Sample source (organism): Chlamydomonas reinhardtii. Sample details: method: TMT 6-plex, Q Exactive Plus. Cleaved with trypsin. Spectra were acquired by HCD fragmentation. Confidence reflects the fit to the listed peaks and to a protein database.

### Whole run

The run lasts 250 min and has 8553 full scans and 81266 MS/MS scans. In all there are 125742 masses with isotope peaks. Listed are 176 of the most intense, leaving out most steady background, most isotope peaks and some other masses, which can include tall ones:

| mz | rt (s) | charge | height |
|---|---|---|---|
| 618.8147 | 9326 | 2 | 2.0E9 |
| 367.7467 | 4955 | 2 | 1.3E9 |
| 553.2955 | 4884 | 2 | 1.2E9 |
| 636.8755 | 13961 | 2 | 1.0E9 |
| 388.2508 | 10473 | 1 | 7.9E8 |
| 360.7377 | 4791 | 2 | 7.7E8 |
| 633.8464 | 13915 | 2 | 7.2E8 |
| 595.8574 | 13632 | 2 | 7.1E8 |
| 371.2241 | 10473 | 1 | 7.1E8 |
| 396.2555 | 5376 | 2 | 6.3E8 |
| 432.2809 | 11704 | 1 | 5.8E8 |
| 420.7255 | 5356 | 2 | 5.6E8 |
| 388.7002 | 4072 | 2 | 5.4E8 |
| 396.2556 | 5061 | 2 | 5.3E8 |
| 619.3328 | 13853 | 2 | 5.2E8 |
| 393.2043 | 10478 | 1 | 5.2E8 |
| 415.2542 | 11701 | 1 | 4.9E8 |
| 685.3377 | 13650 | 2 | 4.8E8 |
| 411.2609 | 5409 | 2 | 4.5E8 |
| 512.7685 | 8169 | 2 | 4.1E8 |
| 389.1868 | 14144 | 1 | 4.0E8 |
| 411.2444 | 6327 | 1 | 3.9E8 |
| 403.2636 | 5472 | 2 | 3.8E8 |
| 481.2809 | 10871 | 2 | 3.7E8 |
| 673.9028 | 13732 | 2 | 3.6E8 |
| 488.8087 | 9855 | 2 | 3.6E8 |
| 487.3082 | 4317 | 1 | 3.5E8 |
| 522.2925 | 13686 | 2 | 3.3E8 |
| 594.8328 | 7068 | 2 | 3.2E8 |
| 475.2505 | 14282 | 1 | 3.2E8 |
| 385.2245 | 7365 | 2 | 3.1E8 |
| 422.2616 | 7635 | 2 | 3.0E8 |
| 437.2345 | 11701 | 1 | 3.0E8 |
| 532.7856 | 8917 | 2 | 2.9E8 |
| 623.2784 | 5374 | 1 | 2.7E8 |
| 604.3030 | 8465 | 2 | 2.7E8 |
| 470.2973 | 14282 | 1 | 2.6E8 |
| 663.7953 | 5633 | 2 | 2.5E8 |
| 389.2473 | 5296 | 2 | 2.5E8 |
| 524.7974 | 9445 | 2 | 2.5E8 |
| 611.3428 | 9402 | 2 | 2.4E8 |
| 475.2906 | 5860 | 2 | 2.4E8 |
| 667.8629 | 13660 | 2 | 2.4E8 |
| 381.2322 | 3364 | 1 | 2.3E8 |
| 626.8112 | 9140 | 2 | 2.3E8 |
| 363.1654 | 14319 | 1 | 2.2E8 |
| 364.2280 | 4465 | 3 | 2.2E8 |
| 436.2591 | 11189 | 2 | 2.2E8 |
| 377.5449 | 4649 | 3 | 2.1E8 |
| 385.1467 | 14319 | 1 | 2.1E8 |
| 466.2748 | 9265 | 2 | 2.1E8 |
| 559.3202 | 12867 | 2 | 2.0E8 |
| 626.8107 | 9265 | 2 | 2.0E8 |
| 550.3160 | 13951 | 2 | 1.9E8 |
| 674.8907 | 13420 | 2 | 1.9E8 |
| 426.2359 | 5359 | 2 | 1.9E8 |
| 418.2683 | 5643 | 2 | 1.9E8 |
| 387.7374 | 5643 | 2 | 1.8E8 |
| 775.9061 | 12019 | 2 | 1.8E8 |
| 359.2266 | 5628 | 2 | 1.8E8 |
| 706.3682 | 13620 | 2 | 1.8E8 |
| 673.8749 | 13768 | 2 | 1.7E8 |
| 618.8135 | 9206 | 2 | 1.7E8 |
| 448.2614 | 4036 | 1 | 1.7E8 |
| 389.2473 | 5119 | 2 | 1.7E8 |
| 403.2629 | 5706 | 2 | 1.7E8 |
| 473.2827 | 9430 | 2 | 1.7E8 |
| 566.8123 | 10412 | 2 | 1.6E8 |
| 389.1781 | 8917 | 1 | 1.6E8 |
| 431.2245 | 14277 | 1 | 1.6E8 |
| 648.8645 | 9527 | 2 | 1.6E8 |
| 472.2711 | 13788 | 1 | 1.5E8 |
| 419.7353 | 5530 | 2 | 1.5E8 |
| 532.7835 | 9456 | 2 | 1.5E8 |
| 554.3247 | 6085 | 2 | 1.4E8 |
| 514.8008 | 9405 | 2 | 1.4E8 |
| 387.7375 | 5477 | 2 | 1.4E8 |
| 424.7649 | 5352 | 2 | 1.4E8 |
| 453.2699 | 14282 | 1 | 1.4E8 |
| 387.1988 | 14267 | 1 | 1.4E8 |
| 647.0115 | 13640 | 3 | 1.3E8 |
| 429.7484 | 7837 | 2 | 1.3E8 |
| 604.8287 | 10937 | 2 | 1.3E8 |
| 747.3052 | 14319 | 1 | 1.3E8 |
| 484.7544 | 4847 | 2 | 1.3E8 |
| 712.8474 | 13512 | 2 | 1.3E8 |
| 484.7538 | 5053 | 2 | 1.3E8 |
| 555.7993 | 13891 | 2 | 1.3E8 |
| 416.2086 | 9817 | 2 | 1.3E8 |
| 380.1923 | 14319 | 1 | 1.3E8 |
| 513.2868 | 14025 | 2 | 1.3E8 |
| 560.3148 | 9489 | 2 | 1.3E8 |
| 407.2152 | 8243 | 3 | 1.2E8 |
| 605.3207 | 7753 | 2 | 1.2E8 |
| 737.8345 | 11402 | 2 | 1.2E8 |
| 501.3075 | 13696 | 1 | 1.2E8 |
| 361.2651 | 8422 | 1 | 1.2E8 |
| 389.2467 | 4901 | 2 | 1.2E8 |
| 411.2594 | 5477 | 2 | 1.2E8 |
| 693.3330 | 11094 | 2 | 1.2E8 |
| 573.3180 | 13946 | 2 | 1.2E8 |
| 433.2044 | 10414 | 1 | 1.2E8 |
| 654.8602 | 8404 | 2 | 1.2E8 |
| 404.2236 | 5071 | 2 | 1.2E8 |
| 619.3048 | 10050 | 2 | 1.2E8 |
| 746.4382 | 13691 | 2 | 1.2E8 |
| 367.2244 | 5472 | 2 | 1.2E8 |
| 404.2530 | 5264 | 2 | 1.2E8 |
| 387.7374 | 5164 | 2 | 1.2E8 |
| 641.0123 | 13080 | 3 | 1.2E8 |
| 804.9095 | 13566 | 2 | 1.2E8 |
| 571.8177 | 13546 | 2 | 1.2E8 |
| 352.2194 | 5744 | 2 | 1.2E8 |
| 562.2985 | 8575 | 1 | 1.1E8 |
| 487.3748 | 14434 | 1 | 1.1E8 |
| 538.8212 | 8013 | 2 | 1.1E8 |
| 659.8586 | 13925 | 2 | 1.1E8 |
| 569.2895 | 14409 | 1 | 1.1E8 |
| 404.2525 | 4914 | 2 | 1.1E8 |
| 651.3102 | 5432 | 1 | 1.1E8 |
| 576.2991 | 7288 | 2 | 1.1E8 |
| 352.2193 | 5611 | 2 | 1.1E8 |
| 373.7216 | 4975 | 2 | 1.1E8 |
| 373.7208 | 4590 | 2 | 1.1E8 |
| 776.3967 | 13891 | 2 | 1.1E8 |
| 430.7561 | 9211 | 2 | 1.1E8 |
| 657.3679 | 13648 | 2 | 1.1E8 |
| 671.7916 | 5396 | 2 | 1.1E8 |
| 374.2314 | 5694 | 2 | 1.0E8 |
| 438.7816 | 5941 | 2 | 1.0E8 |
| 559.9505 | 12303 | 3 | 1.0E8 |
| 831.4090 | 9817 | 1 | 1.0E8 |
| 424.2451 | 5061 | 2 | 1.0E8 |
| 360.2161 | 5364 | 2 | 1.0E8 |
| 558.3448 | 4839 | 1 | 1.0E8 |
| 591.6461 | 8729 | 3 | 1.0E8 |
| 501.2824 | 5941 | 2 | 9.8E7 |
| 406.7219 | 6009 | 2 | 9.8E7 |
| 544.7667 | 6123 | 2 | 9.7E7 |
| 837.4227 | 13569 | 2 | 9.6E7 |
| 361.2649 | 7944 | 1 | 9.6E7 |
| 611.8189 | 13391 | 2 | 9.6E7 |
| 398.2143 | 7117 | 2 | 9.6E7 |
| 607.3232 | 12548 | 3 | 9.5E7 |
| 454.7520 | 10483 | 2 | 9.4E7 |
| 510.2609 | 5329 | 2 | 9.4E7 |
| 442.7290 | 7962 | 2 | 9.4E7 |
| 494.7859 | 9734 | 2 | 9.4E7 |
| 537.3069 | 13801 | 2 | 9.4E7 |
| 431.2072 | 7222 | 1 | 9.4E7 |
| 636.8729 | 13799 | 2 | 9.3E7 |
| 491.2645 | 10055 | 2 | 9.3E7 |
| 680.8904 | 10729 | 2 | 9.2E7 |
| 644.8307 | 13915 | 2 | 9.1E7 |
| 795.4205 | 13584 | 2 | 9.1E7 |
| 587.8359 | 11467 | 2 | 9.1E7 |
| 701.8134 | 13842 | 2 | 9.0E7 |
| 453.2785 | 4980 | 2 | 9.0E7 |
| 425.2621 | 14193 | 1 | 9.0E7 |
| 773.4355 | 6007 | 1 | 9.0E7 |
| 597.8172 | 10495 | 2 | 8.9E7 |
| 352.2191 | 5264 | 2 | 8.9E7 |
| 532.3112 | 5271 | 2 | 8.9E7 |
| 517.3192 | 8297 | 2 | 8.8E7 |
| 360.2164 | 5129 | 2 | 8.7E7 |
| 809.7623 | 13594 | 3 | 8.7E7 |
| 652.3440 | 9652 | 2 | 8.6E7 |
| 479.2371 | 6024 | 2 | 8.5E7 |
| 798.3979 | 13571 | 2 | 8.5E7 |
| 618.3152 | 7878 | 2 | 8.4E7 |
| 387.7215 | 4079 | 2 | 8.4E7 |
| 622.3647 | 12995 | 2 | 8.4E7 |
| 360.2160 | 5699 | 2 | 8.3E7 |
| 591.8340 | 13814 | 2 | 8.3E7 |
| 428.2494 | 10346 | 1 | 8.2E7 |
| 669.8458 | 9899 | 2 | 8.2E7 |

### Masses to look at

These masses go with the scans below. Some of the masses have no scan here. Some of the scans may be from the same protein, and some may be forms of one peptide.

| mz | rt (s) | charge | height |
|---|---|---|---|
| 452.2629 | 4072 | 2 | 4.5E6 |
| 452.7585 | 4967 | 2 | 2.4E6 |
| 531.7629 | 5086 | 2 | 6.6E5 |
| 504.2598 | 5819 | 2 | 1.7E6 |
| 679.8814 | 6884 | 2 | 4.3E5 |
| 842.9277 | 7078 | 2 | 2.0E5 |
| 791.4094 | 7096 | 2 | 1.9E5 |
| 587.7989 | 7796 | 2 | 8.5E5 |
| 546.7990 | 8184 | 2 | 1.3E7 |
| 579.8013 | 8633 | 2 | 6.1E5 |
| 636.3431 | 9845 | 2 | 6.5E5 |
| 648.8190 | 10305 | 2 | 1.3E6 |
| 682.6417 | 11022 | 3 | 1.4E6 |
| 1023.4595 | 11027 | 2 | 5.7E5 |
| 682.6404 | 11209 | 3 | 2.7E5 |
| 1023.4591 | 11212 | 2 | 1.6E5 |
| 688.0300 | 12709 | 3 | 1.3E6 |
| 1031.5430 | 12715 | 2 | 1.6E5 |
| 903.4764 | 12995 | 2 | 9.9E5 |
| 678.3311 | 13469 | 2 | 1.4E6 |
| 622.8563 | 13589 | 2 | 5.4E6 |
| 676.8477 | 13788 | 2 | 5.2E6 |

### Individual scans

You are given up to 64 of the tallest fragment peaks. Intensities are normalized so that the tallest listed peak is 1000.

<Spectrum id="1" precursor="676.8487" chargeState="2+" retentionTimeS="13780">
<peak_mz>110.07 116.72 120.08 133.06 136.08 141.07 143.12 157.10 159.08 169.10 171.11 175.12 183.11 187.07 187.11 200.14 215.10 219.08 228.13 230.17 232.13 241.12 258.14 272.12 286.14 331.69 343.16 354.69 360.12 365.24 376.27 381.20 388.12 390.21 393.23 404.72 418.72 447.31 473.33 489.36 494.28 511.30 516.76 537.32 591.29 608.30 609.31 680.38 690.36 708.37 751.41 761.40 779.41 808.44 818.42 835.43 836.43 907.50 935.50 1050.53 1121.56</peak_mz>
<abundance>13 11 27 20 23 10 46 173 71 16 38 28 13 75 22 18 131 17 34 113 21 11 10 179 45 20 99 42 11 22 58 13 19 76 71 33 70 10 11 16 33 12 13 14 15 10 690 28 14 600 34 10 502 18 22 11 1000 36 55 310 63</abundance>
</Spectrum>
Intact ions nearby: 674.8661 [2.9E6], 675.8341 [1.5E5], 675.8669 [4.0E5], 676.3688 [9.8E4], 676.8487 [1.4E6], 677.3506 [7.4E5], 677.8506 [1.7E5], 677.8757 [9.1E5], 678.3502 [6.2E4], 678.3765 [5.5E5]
Fragment annotation:
ion	m/z
y1	133.06
Y immonium	136.08
internal VA-CO	143.12
internal GV	157.10
internal DA-CO	159.08
internal VA	171.11
internal DA	187.07
y2-NH3	215.10
internal VAG	228.13
intact tag	230.17
y2	232.13
internal GVD	272.12
y3-NH3	286.14
internal DVAG	343.16
a1	365.24
b1	393.23
b2	494.28
b3-H2O	591.29
b3	609.31
a4	680.38
b4-H2O	690.36
b4	708.37
a5	751.41
b5-H2O	761.40
b5	779.41
a6	808.44
b6-H2O	818.42
b6	836.43
a7	907.50
b7	935.50
b8	1050.53
b9	1121.56
Shortlist:
1. (+229.16)-YTDVAGVDAVN	secure

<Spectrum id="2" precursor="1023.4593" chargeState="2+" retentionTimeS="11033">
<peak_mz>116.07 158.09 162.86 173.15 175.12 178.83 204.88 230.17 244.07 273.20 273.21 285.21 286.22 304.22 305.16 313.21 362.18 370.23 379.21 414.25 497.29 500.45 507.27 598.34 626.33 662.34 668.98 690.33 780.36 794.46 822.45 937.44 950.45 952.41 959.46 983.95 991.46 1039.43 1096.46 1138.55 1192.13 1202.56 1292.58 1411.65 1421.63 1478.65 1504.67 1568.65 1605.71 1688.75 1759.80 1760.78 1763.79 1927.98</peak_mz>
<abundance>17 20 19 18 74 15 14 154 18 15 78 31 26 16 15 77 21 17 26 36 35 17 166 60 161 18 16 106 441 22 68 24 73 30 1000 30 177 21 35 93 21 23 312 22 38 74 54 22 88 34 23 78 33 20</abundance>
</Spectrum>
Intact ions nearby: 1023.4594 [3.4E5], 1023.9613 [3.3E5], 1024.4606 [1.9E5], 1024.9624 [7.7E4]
Fragment annotation:
ion	m/z
y1-NH3	158.09
y1	175.12
intact tag	230.17
y2-NH3	305.16
y3-NH3	362.18
y3	379.21
b2-CH4SO	414.25
y5	507.27
b4-CH4SO	690.33
y8	780.36
b6	950.45
y10	952.41
prec-CH4SO 2+	991.46
y11	1039.43
y12	1096.46
y14	1292.58
y15	1421.63
y16-CH4SO	1504.67
y16	1568.65
y17-CH4SO	1605.71
Shortlist:
1. (+229.16)-M(+15.99)TM(+15.99)EPVGSGDGSEGAGFR	secure

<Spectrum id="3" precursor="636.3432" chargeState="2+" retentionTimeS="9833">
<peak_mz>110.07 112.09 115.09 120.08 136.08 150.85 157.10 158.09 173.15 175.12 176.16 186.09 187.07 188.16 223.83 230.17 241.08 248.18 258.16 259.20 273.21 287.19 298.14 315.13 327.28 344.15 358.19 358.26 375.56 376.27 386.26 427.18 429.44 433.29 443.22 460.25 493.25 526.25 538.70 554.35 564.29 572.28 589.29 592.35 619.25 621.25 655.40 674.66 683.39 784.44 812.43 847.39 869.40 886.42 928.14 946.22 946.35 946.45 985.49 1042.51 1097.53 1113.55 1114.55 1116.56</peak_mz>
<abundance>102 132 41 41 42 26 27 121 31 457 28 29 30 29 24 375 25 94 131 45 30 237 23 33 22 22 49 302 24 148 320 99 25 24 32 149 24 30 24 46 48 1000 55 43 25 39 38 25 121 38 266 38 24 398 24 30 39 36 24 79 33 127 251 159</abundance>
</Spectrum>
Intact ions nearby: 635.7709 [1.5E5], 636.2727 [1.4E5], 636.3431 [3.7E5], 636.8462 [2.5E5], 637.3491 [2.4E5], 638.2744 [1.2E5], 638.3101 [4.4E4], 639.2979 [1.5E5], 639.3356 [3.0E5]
Fragment annotation:
ion	m/z
R-NH3 immonium	112.09
internal VG	157.10
y1-NH3	158.09
y1	175.12
internal GE	187.07
intact tag	230.17
a1	259.20
b1	287.19
internal PAE	298.14
y3-NH3	344.15
a2	358.26
b2	386.26
internal PAEE	427.18
y4-NH3	443.22
y4	460.25
y9 2+	493.25
internal PAEEV	526.25
b4	554.35
y5	589.29
a5	655.40
b5	683.39
a6	784.44
b6	812.43
y8-NH3	869.40
y8	886.42
y9	985.49
Shortlist:
1. (+229.16)-GVPAEEVGER	secure

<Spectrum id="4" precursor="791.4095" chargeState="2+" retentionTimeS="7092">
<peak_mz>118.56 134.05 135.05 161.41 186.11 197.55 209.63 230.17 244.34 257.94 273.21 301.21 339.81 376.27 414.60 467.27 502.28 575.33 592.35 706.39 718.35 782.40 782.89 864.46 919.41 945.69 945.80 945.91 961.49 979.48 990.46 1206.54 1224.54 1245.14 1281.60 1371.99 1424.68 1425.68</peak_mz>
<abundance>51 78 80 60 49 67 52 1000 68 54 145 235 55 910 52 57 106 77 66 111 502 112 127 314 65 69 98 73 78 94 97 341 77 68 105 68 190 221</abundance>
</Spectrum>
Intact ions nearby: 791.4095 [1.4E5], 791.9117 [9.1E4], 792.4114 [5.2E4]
Fragment annotation:
ion	m/z
intact tag	230.17
a1	273.21
b1	301.21
y1	376.27
b3	502.28
y3	592.35
y4	706.39
b5	718.35
prec-H2O 2+	782.40
prec-NH3 2+	782.89
y6	864.46
y7	979.48
b8	990.46
b10	1206.54
y10	1281.60
Shortlist:
1. (+229.16)-ASNTDSANTDK(+229.16)	secure

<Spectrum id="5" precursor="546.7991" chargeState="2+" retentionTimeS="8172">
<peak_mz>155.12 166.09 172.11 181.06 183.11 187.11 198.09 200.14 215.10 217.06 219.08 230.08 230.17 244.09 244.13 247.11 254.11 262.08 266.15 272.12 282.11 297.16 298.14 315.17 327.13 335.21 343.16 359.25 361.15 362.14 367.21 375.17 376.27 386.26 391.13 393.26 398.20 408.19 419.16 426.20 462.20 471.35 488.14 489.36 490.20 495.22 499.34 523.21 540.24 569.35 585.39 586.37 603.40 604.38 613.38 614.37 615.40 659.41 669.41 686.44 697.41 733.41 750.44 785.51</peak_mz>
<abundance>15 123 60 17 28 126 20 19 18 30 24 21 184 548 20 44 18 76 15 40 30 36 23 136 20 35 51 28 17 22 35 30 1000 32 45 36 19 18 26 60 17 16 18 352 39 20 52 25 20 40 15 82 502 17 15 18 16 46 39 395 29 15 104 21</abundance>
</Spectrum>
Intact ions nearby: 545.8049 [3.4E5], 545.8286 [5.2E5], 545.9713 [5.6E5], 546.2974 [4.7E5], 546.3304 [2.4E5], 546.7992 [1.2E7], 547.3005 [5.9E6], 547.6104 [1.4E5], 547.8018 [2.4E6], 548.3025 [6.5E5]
Fragment annotation:
ion	m/z
internal DV-CO	187.11
internal DV	215.10
intact tag	230.17
b3	244.09
internal VM(+15.99)	247.11
internal M(+15.99)N	262.08
internal GDV	272.12
a4	315.17
b4	343.16
y1-NH3	359.25
internal VM(+15.99)N	361.15
internal DVM(+15.99)	362.14
y4-NH3 2+	367.21
internal M(+15.99)NI	375.17
y1	376.27
internal GDVM(+15.99)	419.16
b5-CH4SO	426.20
a5	462.20
y2-H2O	471.35
y2	489.36
b5	490.20
b6-CH4SO	540.24
y3-H2O	585.39
y3-NH3	586.37
y3	603.40
y4-CH4SO	686.44
y4-NH3	733.41
y4	750.44
y5-CH4SO	785.51
Shortlist:
1. AGDVM(+15.99)NIK(+229.16)	secure

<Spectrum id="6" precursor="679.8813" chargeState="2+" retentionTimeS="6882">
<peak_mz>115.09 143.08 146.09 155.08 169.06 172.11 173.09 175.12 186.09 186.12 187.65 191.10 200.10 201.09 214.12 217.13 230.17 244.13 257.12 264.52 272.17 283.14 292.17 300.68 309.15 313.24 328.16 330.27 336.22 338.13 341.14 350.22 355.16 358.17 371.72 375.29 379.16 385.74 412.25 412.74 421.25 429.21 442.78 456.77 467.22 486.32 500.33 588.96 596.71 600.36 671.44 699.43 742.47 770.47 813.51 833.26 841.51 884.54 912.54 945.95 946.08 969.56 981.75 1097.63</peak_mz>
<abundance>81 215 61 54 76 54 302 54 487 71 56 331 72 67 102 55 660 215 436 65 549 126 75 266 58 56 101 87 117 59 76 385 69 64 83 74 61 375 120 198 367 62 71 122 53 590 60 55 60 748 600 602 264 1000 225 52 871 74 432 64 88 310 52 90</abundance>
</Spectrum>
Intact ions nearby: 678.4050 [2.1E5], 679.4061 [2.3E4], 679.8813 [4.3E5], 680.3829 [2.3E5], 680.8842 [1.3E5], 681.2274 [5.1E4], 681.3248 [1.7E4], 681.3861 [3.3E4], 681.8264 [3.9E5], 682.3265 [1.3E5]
Fragment annotation:
ion	m/z
internal AA-CO	115.09
internal AA	143.08
internal QA-CO	172.11
y2-H2O	173.09
internal GQ	186.09
internal NV-CO	186.12
y2	191.10
internal QA	200.10
internal NV	214.12
intact tag	230.17
y3-H2O	244.13
internal AGQ	257.12
internal AAGQ	328.16
a1	330.27
internal GQAT	358.17
b6-H2O 2+	412.25
b6-NH3 2+	412.74
b6 2+	421.25
y5-H2O	429.21
b7 2+	456.77
b2	486.32
b3	600.36
a4	671.44
b4	699.43
a5	742.47
b5	770.47
a6	813.51
b6	841.51
a7	884.54
b7	912.54
b8	969.56
b9	1097.63
Shortlist:
1. K(+229.16)QNVAAAGQATA	probable

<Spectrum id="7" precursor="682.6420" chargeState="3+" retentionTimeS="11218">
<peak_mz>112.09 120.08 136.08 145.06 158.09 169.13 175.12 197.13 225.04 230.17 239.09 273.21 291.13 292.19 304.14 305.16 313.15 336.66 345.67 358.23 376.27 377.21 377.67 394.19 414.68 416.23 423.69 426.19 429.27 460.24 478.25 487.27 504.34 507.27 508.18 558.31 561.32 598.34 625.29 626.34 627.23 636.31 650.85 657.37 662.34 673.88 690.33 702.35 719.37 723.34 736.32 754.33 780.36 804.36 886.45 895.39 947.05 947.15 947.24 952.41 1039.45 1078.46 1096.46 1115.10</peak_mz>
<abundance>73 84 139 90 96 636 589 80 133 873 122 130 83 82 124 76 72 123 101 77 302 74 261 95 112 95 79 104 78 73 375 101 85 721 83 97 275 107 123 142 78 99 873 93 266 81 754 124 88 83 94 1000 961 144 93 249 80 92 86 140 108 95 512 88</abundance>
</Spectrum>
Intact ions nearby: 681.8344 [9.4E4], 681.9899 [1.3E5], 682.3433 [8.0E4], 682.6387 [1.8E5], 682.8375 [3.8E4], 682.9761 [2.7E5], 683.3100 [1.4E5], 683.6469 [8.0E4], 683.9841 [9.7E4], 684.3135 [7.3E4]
The same neutral mass as scan 2, at another charge, but 3 min later. Recurring here: scan 2's y1, y5, y8, y10, y11 and y12.
Fragment annotation:
ion	m/z
R-NH3 immonium	112.09
F immonium	120.08
internal GS	145.06
y1-NH3	158.09
internal PV-CO	169.13
y1	175.12
internal PV	197.13
intact tag	230.17
y2-NH3	305.16
b1	377.21
b2-H2O	460.24
b2	478.25
y5	507.27
b3	625.29
y6	636.31
b4-CH4SO	690.33
y7	723.34
b4-H2O	736.32
b4	754.33
y8	780.36
b6-CH4SO	886.45
y9	895.39
y10	952.41
y11	1039.45
y12-H2O	1078.46
y12	1096.46
Shortlist:
1. (+229.16)-M(+15.99)TM(+15.99)EPVGSGDGSEGAGFR	secure

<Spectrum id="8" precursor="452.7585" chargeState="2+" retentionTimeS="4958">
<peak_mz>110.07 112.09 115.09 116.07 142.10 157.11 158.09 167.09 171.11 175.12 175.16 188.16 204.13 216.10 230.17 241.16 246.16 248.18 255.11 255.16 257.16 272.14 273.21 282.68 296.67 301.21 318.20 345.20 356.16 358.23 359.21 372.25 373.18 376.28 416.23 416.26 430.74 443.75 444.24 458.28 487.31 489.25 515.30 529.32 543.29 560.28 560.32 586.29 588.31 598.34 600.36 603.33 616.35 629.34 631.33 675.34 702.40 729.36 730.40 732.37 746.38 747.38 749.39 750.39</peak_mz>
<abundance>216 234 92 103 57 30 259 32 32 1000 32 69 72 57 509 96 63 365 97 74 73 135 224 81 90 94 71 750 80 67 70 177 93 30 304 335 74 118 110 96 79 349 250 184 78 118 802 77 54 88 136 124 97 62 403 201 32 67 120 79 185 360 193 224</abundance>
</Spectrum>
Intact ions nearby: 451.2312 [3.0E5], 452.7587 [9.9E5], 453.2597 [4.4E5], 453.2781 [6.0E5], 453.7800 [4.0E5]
Fragment annotation:
ion	m/z
R-NH3 immonium	112.09
y1-H2O	157.11
y1-NH3	158.09
y1	175.12
intact tag	230.17
y2-NH3	257.16
y4	416.26
prec-H2O 2+	443.75
prec-NH3 2+	444.24
b3	489.25
y6	588.31
a5	603.33
b5	631.33
Shortlist:
1. (+229.16)-SGN(+0.98)AAVR	probable

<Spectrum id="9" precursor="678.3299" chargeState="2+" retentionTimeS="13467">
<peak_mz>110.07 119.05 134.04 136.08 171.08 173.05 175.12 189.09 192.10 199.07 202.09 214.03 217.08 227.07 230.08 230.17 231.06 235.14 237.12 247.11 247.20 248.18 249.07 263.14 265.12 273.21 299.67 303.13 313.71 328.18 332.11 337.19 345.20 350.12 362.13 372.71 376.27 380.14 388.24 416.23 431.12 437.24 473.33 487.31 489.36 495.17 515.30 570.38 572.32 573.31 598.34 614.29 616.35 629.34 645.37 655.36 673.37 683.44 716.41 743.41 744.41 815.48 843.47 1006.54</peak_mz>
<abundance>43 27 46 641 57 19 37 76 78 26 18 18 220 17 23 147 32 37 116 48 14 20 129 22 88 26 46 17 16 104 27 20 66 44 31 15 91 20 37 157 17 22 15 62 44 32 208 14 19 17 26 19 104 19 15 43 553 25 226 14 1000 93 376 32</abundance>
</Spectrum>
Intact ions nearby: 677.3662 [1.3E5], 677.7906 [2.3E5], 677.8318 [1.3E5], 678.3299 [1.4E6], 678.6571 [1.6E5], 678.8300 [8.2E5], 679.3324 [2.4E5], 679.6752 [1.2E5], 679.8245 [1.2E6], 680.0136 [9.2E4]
Fragment annotation:
ion	m/z
y1	134.04
Y immonium	136.08
internal TD-CO	189.09
internal TD-H2O	199.07
internal TD	217.08
intact tag	230.17
y2-H2O	231.06
internal VY-CO	235.14
internal YT-CO	237.12
internal YT-H2O	247.11
y2	249.07
internal VY	263.14
internal YT	265.12
y3-H2O	332.11
b1	345.20
y3	350.12
internal YTD-H2O	362.13
internal YTD	380.14
a2	388.24
b2	416.23
a3	487.31
y4-H2O	495.17
b3	515.30
b4-H2O	598.34
b4	616.35
a5	645.37
b5-H2O	655.36
b5	673.37
a6	716.41
b6	744.41
a7	815.48
b7	843.47
b8	1006.54
Shortlist:
1. (+229.16)-DAVTGAVYTDD	secure

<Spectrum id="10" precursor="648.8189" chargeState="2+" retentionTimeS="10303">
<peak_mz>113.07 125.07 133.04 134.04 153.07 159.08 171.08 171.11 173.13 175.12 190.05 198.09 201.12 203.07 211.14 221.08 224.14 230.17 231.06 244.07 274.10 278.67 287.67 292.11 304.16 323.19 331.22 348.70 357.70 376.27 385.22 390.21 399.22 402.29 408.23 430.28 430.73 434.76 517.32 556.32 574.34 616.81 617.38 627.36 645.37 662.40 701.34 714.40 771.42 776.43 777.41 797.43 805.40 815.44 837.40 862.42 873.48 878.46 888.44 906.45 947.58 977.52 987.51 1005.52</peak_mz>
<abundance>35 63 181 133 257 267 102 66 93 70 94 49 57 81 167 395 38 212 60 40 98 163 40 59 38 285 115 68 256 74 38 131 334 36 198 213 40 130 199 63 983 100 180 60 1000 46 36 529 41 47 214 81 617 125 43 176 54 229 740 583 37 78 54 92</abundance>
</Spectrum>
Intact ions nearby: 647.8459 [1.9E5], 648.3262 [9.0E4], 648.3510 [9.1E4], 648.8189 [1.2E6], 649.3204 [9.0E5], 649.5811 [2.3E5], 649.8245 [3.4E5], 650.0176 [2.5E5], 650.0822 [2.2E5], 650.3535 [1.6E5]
Fragment annotation:
ion	m/z
C(cam) immonium	133.04
y1	134.04
internal AS	159.08
internal VA	171.11
internal TV-CO	173.13
internal TV	201.12
y2-H2O	203.07
y2	221.08
intact tag	230.17
y3-H2O	274.10
y3	292.11
b1	331.22
a2	402.29
b2	430.28
b3	517.32
b4-H2O	556.32
b4	574.34
a5	617.38
b5-H2O	627.36
b5	645.37
a6	777.41
b6	805.40
a7	878.46
b7-H2O	888.44
b7	906.45
a8	977.52
b8-H2O	987.51
b8	1005.52
Shortlist:
1. (+229.16)-TVSGAC(+57.02)TVASD	secure

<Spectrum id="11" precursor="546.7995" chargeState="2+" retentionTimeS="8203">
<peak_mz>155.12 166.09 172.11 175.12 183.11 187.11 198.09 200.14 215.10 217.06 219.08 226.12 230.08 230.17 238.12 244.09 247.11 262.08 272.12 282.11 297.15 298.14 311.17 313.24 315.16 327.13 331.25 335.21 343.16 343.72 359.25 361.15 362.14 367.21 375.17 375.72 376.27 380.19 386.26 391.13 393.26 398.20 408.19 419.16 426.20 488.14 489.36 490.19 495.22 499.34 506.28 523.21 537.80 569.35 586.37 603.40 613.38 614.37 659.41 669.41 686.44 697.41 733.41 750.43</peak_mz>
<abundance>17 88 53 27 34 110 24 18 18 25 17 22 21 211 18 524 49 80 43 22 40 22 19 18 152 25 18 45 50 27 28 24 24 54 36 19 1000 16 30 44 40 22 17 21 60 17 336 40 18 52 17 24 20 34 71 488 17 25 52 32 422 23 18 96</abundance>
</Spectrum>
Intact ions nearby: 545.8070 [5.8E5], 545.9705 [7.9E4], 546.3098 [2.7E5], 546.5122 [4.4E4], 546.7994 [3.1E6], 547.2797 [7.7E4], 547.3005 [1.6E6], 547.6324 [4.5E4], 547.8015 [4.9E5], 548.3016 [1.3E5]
The same precursor as scan 5. Recurring here: scan 5's b3, b4, b5, y1, y2, y3 and y4.
Fragment annotation:
ion	m/z
internal DV-CO	187.11
internal DV	215.10
intact tag	230.17
b3	244.09
internal VM(+15.99)	247.11
internal M(+15.99)N	262.08
internal GDV	272.12
a4	315.16
b4	343.16
y4-CH4SO 2+	343.72
y1-NH3	359.25
internal VM(+15.99)N	361.15
internal DVM(+15.99)	362.14
y4-NH3 2+	367.21
internal M(+15.99)NI	375.17
y4 2+	375.72
y1	376.27
internal GDVM(+15.99)	419.16
b5-CH4SO	426.20
y2	489.36
b5	490.19
y3-NH3	586.37
y3	603.40
y4-CH4SO	686.44
y4-NH3	733.41
y4	750.43
Shortlist:
1. AGDVM(+15.99)NIK(+229.16)	secure

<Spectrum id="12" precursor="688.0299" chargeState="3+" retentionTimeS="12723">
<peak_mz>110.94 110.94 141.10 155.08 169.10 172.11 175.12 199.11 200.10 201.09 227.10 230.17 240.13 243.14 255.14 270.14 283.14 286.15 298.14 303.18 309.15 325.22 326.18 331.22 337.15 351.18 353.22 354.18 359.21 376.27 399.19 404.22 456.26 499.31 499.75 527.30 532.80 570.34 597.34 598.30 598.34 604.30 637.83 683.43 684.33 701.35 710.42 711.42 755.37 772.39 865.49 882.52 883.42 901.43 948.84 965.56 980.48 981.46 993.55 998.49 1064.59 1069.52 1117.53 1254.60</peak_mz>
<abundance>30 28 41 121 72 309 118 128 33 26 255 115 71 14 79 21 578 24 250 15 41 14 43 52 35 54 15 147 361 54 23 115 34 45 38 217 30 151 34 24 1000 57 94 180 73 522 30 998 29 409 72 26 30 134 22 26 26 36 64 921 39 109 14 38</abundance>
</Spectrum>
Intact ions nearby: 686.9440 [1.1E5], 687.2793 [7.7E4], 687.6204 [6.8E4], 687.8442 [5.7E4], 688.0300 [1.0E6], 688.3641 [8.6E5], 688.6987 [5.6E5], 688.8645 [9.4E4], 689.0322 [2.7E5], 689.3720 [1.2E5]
Fragment annotation:
ion	m/z
internal PA-CO	141.10
internal PG	155.08
internal PA	169.10
internal QA-CO	172.11
y1	175.12
internal PE-CO	199.11
internal QA	200.10
internal EA	201.09
internal PE	227.10
intact tag	230.17
internal PAA	240.13
internal PGQ	283.14
y2-NH3	286.15
internal APE	298.14
y2	303.18
a1	331.22
y6 2+	351.18
internal PAAL	353.22
internal PGQA	354.18
b1	359.21
internal PAET	399.19
y3	404.22
b2	456.26
a3	499.31
y9 2+	499.75
b3	527.30
a4	570.34
b4	598.34
y5	604.30
a5	683.43
y6-NH3	684.33
y6	701.35
b5	711.42
y7-NH3	755.37
y7	772.39
b7	865.49
y8-H2O	883.42
y8	901.43
a8	965.56
y9-H2O	980.48
y9-NH3	981.46
b8	993.55
y9	998.49
b9	1064.59
y10	1069.52
y12	1254.60
Shortlist:
1. (+229.16)-EPAALPGQAPEAPAETQR	secure

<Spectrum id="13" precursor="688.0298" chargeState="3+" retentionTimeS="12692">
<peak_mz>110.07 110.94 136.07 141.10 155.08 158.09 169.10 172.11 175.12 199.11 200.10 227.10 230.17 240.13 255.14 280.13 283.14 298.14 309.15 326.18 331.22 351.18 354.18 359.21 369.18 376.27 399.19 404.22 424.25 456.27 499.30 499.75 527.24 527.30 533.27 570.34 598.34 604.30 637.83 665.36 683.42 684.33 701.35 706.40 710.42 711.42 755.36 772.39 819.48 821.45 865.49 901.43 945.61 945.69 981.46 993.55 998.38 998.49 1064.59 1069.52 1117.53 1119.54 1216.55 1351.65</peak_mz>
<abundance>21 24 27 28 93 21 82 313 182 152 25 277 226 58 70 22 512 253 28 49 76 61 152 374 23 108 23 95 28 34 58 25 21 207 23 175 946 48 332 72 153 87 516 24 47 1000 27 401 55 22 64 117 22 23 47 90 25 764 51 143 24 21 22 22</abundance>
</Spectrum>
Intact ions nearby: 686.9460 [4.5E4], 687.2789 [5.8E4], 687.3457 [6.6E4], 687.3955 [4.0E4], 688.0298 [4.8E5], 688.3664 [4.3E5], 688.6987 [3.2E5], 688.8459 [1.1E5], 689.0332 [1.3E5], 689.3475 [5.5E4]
Same precursor as scan 12. The peaks in common include that scan's y5, y6, y6 2+, y7, y8, y9, y9 2+ and y10.
Fragment annotation:
ion	m/z
internal PA-CO	141.10
internal PG	155.08
y1-NH3	158.09
internal PA	169.10
internal QA-CO	172.11
y1	175.12
internal PE-CO	199.11
internal QA	200.10
internal PE	227.10
intact tag	230.17
internal PAA	240.13
internal APE-H2O	280.13
internal PGQ	283.14
internal APE	298.14
a1	331.22
y6 2+	351.18
internal PGQA	354.18
b1	359.21
internal APEA	369.18
internal PAET	399.19
y3	404.22
b2	456.27
a3	499.30
y9 2+	499.75
internal PAETQ	527.24
b3	527.30
y4	533.27
a4	570.34
b4	598.34
y5	604.30
a5	683.42
y6-NH3	684.33
y6	701.35
b5	711.42
y7-NH3	755.36
y7	772.39
b7	865.49
y8	901.43
y9-NH3	981.46
b8	993.55
y9	998.49
b9	1064.59
y10	1069.52
y13	1351.65
Shortlist:
1. (+229.16)-EPAALPGQAPEAPAETQR	secure

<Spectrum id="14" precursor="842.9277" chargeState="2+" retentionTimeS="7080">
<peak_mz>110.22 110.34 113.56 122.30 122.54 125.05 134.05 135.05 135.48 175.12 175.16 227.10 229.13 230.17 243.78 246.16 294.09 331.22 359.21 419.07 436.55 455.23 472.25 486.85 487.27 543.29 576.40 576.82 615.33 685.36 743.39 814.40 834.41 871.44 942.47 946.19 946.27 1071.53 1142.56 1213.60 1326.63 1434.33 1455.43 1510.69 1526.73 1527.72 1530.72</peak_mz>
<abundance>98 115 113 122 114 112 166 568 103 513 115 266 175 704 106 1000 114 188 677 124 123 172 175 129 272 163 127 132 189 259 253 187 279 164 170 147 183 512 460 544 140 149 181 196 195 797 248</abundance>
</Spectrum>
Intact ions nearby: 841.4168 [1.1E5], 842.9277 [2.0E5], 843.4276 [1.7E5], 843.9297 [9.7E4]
Fragment annotation:
ion	m/z
y1	175.12
internal PE	227.10
y2-NH3	229.13
intact tag	230.17
y2	246.16
a1	331.22
b1	359.21
y4-NH3	455.23
y4	472.25
b2	487.27
y5	543.29
b3	615.33
y7	685.36
b4	743.39
y8	814.40
prec-NH3 2+	834.41
b5	871.44
y9	942.47
b7	1071.53
b8	1142.56
b9	1213.60
y12	1326.63
Shortlist:
1. (+229.16)-EQQQQEAAAPEAR	secure

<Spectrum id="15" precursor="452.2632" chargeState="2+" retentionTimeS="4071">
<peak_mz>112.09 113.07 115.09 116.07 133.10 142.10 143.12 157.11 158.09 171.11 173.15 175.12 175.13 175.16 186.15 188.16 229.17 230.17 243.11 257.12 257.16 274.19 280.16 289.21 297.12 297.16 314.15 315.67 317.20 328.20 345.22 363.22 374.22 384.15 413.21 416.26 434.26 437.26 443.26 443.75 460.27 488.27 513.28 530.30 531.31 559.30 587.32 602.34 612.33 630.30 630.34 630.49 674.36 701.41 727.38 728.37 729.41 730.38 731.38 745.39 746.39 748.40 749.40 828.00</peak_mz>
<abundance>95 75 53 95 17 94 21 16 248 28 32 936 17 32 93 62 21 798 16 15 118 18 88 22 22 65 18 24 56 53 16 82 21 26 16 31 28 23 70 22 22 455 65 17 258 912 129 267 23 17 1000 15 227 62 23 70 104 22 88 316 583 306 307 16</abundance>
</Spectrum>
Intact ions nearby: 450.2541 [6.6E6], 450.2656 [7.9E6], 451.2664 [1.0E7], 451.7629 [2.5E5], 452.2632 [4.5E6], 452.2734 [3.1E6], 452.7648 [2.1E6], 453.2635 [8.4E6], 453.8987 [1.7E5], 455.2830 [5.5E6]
Relative to scan 8, this peptide measures about 0.99 Da lighter. Shared peaks include that scan's y1 and y4. Shifted by that mass: scan 8's b3 to 488.27, b5 to 630.34, y6 to 587.32.
Fragment annotation:
ion	m/z
R-NH3 immonium	112.09
internal AV-CO	143.12
y1-H2O	157.11
y1-NH3	158.09
internal AV	171.11
y1	175.12
intact tag	230.17
internal GNA	243.11
internal NAA	257.12
y2-NH3	257.16
y2	274.19
a1	289.21
internal GNAA	314.15
b1	317.20
y3-NH3	328.20
y3	345.22
b2	374.22
y4	416.26
prec-H2O 2+	443.26
prec-NH3 2+	443.75
a3	460.27
b3	488.27
y5-NH3	513.28
y5	530.30
a4	531.31
b4	559.30
y6	587.32
a5	602.34
b5-H2O	612.33
b5	630.34
a6	701.41
b6	729.41
Shortlist:
1. (+229.16)-SGNAAVR	secure

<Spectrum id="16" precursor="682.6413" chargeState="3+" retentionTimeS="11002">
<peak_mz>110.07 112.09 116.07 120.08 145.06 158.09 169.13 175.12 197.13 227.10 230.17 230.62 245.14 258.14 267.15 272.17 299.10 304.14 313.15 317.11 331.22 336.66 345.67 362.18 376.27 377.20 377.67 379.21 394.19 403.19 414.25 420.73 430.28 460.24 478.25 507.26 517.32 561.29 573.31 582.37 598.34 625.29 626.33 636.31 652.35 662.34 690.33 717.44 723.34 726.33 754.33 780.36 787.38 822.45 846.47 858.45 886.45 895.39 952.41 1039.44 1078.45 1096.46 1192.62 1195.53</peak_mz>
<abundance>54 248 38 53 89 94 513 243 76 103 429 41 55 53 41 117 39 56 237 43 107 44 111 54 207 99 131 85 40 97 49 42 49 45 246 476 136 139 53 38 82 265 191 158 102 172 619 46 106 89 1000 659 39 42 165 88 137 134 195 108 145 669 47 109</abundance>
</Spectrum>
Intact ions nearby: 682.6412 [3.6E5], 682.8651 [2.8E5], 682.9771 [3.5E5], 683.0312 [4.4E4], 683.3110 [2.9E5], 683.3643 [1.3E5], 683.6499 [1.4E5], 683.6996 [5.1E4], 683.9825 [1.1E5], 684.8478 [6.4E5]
Same neutral mass as scan 2, in a different charge state. Recurring here: scan 2's y1, y3, y5, y8, y10, y11 and y12.
Fragment annotation:
ion	m/z
R-NH3 immonium	112.09
F immonium	120.08
internal GS	145.06
y1-NH3	158.09
internal PV-CO	169.13
y1	175.12
internal PV	197.13
internal EP	227.10
intact tag	230.17
internal GSGD	317.11
b1	377.20
y3	379.21
b2-CH4SO	414.25
b2-H2O	460.24
b2	478.25
y5	507.26
b3-CH4SO	561.29
b3	625.29
y6	636.31
b4-CH4SO	690.33
y7	723.34
a4	726.33
b4	754.33
y8	780.36
b5-CH4SO	787.38
b6-CH4SO	886.45
y9	895.39
y10	952.41
y11	1039.44
y12-H2O	1078.45
y12	1096.46
y13	1195.53
Shortlist:
1. (+229.16)-M(+15.99)TM(+15.99)EPVGSGDGSEGAGFR	secure

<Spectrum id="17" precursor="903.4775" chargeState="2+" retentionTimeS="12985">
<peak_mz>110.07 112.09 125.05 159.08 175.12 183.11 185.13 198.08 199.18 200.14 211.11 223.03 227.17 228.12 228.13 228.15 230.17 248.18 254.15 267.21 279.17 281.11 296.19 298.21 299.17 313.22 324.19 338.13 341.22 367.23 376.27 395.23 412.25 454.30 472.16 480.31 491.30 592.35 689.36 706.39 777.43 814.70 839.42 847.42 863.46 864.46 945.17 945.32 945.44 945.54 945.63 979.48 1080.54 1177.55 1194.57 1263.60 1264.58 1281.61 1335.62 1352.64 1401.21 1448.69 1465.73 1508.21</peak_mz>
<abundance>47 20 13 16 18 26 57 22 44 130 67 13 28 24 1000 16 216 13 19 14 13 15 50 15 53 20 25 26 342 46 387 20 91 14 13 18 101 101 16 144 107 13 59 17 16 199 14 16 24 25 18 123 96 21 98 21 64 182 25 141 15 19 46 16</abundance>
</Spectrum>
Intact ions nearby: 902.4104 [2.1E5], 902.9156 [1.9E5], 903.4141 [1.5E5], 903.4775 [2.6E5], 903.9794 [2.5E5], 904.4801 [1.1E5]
Compared with scan 4, this peptide measures about 224.14 Da heavier. Shared peaks include scan 4's y1, y3, y4, y6, y7 and y10.
Fragment annotation:
ion	m/z
internal AS	159.08
internal LA	185.13
internal IL-CO	199.18
a2	200.14
b2-NH3	211.11
internal IL	227.17
b2	228.13
intact tag	230.17
internal ILA	298.21
a3	313.22
b3-NH3	324.19
b3	341.22
y1	376.27
internal NILA	412.25
b4	454.30
y2	491.30
y3	592.35
y4-NH3	689.36
y4	706.39
y5	777.43
y6	864.46
y7	979.48
y8	1080.54
y9-NH3	1177.55
y9	1194.57
y10-H2O	1263.60
y10-NH3	1264.58
y10	1281.61
y11-NH3	1335.62
y11	1352.64
y12-NH3	1448.69
y12	1465.73
Shortlist:
1. INILASNTDSANTDK(+229.16)	secure

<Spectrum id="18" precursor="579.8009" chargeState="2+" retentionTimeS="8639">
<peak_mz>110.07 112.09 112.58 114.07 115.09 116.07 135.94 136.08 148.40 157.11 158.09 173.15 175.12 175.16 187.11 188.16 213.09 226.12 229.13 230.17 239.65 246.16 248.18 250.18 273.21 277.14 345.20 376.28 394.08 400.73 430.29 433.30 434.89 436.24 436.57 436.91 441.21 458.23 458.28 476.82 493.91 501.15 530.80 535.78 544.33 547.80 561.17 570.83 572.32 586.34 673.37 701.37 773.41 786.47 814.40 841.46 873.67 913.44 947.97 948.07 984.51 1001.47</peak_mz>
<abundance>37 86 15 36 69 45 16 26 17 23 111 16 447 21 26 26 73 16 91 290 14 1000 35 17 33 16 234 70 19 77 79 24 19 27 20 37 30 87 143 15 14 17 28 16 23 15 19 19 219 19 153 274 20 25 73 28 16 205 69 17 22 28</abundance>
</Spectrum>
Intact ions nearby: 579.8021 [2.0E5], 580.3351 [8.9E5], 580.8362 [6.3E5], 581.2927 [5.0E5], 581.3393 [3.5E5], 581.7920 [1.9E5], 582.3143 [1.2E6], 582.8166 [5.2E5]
Fragment annotation:
ion	m/z
R-NH3 immonium	112.09
y1-H2O	157.11
y1-NH3	158.09
y1	175.12
internal PD	213.09
y2-NH3	229.13
intact tag	230.17
y2	246.16
b1	345.20
a2	430.29
y4-NH3	441.21
y4	458.23
b2	458.28
a3	544.33
b3	572.32
a4	673.37
b4	701.37
y7	814.40
b6	913.44
Shortlist:
1. (+229.16)-DLNEPDAR	secure

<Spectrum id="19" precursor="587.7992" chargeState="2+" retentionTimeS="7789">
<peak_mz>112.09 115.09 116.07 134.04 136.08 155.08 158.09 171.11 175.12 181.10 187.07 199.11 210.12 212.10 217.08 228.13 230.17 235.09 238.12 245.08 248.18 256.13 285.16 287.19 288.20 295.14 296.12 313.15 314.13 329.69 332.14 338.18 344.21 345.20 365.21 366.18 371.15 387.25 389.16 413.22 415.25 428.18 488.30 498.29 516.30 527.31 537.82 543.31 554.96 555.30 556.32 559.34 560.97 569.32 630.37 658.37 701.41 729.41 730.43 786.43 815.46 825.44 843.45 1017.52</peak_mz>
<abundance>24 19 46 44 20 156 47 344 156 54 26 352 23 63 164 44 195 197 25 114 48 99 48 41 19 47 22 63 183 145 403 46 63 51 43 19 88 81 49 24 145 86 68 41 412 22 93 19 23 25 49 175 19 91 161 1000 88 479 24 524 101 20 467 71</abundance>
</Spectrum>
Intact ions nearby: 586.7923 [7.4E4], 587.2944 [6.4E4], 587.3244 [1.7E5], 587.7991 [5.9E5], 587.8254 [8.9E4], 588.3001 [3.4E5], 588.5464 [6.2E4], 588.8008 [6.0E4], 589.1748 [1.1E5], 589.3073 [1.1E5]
Fragment annotation:
ion	m/z
y1	134.04
internal GP	155.08
internal PT-CO	171.11
internal PT-H2O	181.10
internal PT	199.11
internal GGP	212.10
y2-H2O	217.08
intact tag	230.17
y2	235.09
internal GPT-H2O	238.12
internal GPT	256.13
b1	287.19
internal GGPT	313.15
y3-H2O	314.13
y3	332.14
b2	344.21
y4-H2O	371.15
a3	387.25
y4	389.16
b3	415.25
y5-H2O	428.18
a4	488.30
b4-H2O	498.29
b4	516.30
b5-H2O	569.32
a6	630.37
b6	658.37
a7	701.41
b7	729.41
b8	786.43
a9	815.46
b9-H2O	825.44
b9	843.45
Shortlist:
1. (+229.16)-GGATAAAGGPTD	secure

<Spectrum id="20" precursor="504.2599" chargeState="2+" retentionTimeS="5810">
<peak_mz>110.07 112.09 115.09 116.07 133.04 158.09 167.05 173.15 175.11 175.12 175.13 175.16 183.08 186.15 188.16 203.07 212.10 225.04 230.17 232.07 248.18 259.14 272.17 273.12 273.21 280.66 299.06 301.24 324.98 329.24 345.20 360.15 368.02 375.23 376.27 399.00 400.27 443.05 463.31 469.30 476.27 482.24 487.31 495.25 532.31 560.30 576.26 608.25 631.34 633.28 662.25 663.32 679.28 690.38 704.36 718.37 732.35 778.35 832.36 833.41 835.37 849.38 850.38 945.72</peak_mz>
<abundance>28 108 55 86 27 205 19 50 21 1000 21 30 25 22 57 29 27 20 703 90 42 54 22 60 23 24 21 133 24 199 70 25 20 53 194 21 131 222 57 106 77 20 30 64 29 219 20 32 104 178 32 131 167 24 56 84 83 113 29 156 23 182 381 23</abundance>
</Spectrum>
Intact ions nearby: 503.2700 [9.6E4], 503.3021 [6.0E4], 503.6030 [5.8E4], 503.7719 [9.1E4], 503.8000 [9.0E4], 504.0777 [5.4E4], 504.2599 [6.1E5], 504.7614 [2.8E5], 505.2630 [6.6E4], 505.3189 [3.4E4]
Fragment annotation:
ion	m/z
R-NH3 immonium	112.09
C(cam) immonium	133.04
y1-NH3	158.09
y1	175.12
internal SD	203.07
intact tag	230.17
internal AC(+57.02)	232.07
y2-NH3	273.12
a1	301.24
b1	329.24
y3-NH3	360.15
b2	400.27
prec-H2O 2+	495.25
a3	532.31
b3	560.30
y5	608.25
b4	631.34
y6-NH3	662.25
y6	679.28
a5	690.38
b5	718.37
b6	833.41
Shortlist:
1. (+229.16)-VAC(+57.02)ASDR	probable

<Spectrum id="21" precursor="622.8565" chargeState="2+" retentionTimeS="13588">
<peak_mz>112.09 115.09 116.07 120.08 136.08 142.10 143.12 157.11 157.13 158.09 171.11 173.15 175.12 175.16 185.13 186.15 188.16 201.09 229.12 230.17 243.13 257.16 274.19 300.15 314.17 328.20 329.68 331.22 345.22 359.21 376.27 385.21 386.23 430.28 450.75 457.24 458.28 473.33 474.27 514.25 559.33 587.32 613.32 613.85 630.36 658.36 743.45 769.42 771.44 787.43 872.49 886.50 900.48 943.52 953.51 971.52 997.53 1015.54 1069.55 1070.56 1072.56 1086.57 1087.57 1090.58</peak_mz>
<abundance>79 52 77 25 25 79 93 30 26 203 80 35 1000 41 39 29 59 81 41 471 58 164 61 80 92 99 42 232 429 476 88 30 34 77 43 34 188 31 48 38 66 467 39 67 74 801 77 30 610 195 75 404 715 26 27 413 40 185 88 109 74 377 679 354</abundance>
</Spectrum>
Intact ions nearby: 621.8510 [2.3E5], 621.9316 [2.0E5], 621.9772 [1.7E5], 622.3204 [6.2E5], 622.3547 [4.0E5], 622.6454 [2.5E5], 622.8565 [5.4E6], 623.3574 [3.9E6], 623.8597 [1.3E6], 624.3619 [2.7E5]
Fragment annotation:
ion	m/z
R-NH3 immonium	112.09
internal AV-CO	143.12
y1-H2O	157.11
internal AL-CO	157.13
y1-NH3	158.09
internal AV	171.11
y1	175.12
internal AL	185.13
internal EA	201.09
internal VE	229.12
intact tag	230.17
internal LE	243.13
y2-NH3	257.16
y2	274.19
internal VEA	300.15
internal EAL	314.17
y3-NH3	328.20
a1	331.22
y3	345.22
b1	359.21
internal ALEA	385.21
a2	430.28
y4-NH3	457.24
b2	458.28
y4	474.27
a3	559.33
b3	587.32
prec-H2O 2+	613.85
a4	630.36
b4	658.36
a5	743.45
y7-H2O	769.42
b5	771.44
y7	787.43
a6	872.49
y8	886.50
b6	900.48
a7	943.52
b7-H2O	953.51
b7	971.52
Shortlist:
1. (+229.16)-EVEALEAVR	secure

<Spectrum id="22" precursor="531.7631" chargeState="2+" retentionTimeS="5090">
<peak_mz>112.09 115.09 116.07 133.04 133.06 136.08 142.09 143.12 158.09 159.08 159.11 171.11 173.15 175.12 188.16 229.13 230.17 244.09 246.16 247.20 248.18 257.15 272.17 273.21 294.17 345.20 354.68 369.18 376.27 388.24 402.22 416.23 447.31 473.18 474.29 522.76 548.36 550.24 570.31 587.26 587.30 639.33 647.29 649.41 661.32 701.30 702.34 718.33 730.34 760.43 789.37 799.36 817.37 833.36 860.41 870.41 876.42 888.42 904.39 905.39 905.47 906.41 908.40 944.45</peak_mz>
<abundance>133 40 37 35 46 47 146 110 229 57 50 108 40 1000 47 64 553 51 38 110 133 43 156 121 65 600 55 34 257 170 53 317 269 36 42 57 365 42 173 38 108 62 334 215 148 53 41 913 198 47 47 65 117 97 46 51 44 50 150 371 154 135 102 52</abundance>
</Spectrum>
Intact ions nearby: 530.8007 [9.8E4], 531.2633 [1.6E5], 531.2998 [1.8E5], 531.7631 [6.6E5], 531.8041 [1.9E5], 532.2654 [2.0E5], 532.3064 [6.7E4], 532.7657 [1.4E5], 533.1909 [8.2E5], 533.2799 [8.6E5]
Fragment annotation:
ion	m/z
R-NH3 immonium	112.09
C(cam) immonium	133.04
y1-NH3	158.09
internal SA	159.08
y1	175.12
y2-NH3	229.13
intact tag	230.17
y2	246.16
b1	345.20
a2	388.24
b2	416.23
internal PGC(+57.02)SA	473.18
prec-H2O 2+	522.76
y5	550.24
b4	570.31
y6	647.29
y7-NH3	701.30
a5	702.34
y7	718.33
b5	730.34
a6	789.37
b6-H2O	799.36
b6	817.37
Shortlist:
1. (+229.16)-DAPGC(+57.02)SAR	secure

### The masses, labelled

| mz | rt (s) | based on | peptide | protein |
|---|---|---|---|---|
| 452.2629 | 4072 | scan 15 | (+229.16)-SGNAAVR | Uncharacterized protein (A0A2K3DCH9) |
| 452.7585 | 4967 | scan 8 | (+229.16)-SGN(+0.98)AAVR | Uncharacterized protein (A0A2K3DCH9) |
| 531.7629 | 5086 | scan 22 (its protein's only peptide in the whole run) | (+229.16)-DAPGC(+57.02)SAR | Uncharacterized protein (A0A2K3DVP4) (rests on one peptide) |
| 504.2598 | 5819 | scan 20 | (+229.16)-VAC(+57.02)ASDR | Protein kinase domain-containing protein (A0A2K3E4T2) |
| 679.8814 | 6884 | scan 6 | K(+229.16)QNVAAAGQATA | Uncharacterized protein (A0A2K3DCH9) |
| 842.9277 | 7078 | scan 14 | (+229.16)-EQQQQEAAAPEAR | Radial spoke protein 10 (A0A2K3CU78) |
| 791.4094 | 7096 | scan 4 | (+229.16)-ASNTDSANTDK(+229.16) | Uncharacterized protein (A0A2K3DCH9) |
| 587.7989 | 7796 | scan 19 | (+229.16)-GGATAAAGGPTD | Radial spoke protein 10 (A0A2K3CU78) |
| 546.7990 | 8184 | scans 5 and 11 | AGDVM(+15.99)NIK(+229.16) | Uncharacterized protein (A0A2K3DCH9) |
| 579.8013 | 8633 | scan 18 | (+229.16)-DLNEPDAR | Protein kinase domain-containing protein (A0A2K3E4T2) |
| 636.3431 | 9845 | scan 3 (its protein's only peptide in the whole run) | (+229.16)-GVPAEEVGER | RNA 3'-terminal-phosphate cyclase (ATP) (A0A2K3E872) (rests on one peptide) |
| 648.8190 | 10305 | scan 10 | (+229.16)-TVSGAC(+57.02)TVASD | Uncharacterized protein (A0A2K3DCH9) |
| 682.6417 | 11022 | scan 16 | (+229.16)-M(+15.99)TM(+15.99)EPVGSGDGSEGAGFR | Radial spoke protein 10 (A0A2K3CU78) |
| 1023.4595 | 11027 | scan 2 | (+229.16)-M(+15.99)TM(+15.99)EPVGSGDGSEGAGFR | Radial spoke protein 10 (A0A2K3CU78) |
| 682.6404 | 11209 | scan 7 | (+229.16)-M(+15.99)TM(+15.99)EPVGSGDGSEGAGFR | Radial spoke protein 10 (A0A2K3CU78) |
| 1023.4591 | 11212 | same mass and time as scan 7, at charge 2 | (+229.16)-M(+15.99)TM(+15.99)EPVGSGDGSEGAGFR | Radial spoke protein 10 (A0A2K3CU78) |
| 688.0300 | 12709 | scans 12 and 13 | (+229.16)-EPAALPGQAPEAPAETQR | Protein kinase domain-containing protein (A0A2K3E4T2) |
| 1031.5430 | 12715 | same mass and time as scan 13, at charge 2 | (+229.16)-EPAALPGQAPEAPAETQR | Protein kinase domain-containing protein (A0A2K3E4T2) |
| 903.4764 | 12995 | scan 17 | INILASNTDSANTDK(+229.16) | Uncharacterized protein (A0A2K3DCH9) |
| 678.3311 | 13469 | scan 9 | (+229.16)-DAVTGAVYTDD | Uncharacterized protein (A0A2K3DCH9) |
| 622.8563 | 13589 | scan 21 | (+229.16)-EVEALEAVR | Protein kinase domain-containing protein (A0A2K3E4T2) |
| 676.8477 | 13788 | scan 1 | (+229.16)-YTDVAGVDAVN | Uncharacterized protein (A0A2K3DCH9) |

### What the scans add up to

- Scans 1, 4, 5, 6, 8, 9, 10, 11, 15 and 17: 8 peptides of Uncharacterized protein (CHLRE_09g392867v5, A0A2K3DCH9). These scans cover residues 3292-3306, 3377-3387, 3585-3595, 3620-3634, 4045-4055 and 4378-4389 of its 4389 residues.
- Scans 2, 7, 14, 16 and 19: 3 peptides of Radial spoke protein 10 (CHLRE_16g690450v5, A0A2K3CU78). These scans cover residues 517-541 and 596-613 of its 761 residues.
- Scans 12, 13, 18, 20 and 21: 4 peptides of Protein kinase domain-containing protein (CHLRE_01g002550v5, A0A2K3E4T2). These scans cover residues 7-32, 63-69 and 128-136 of its 393 residues.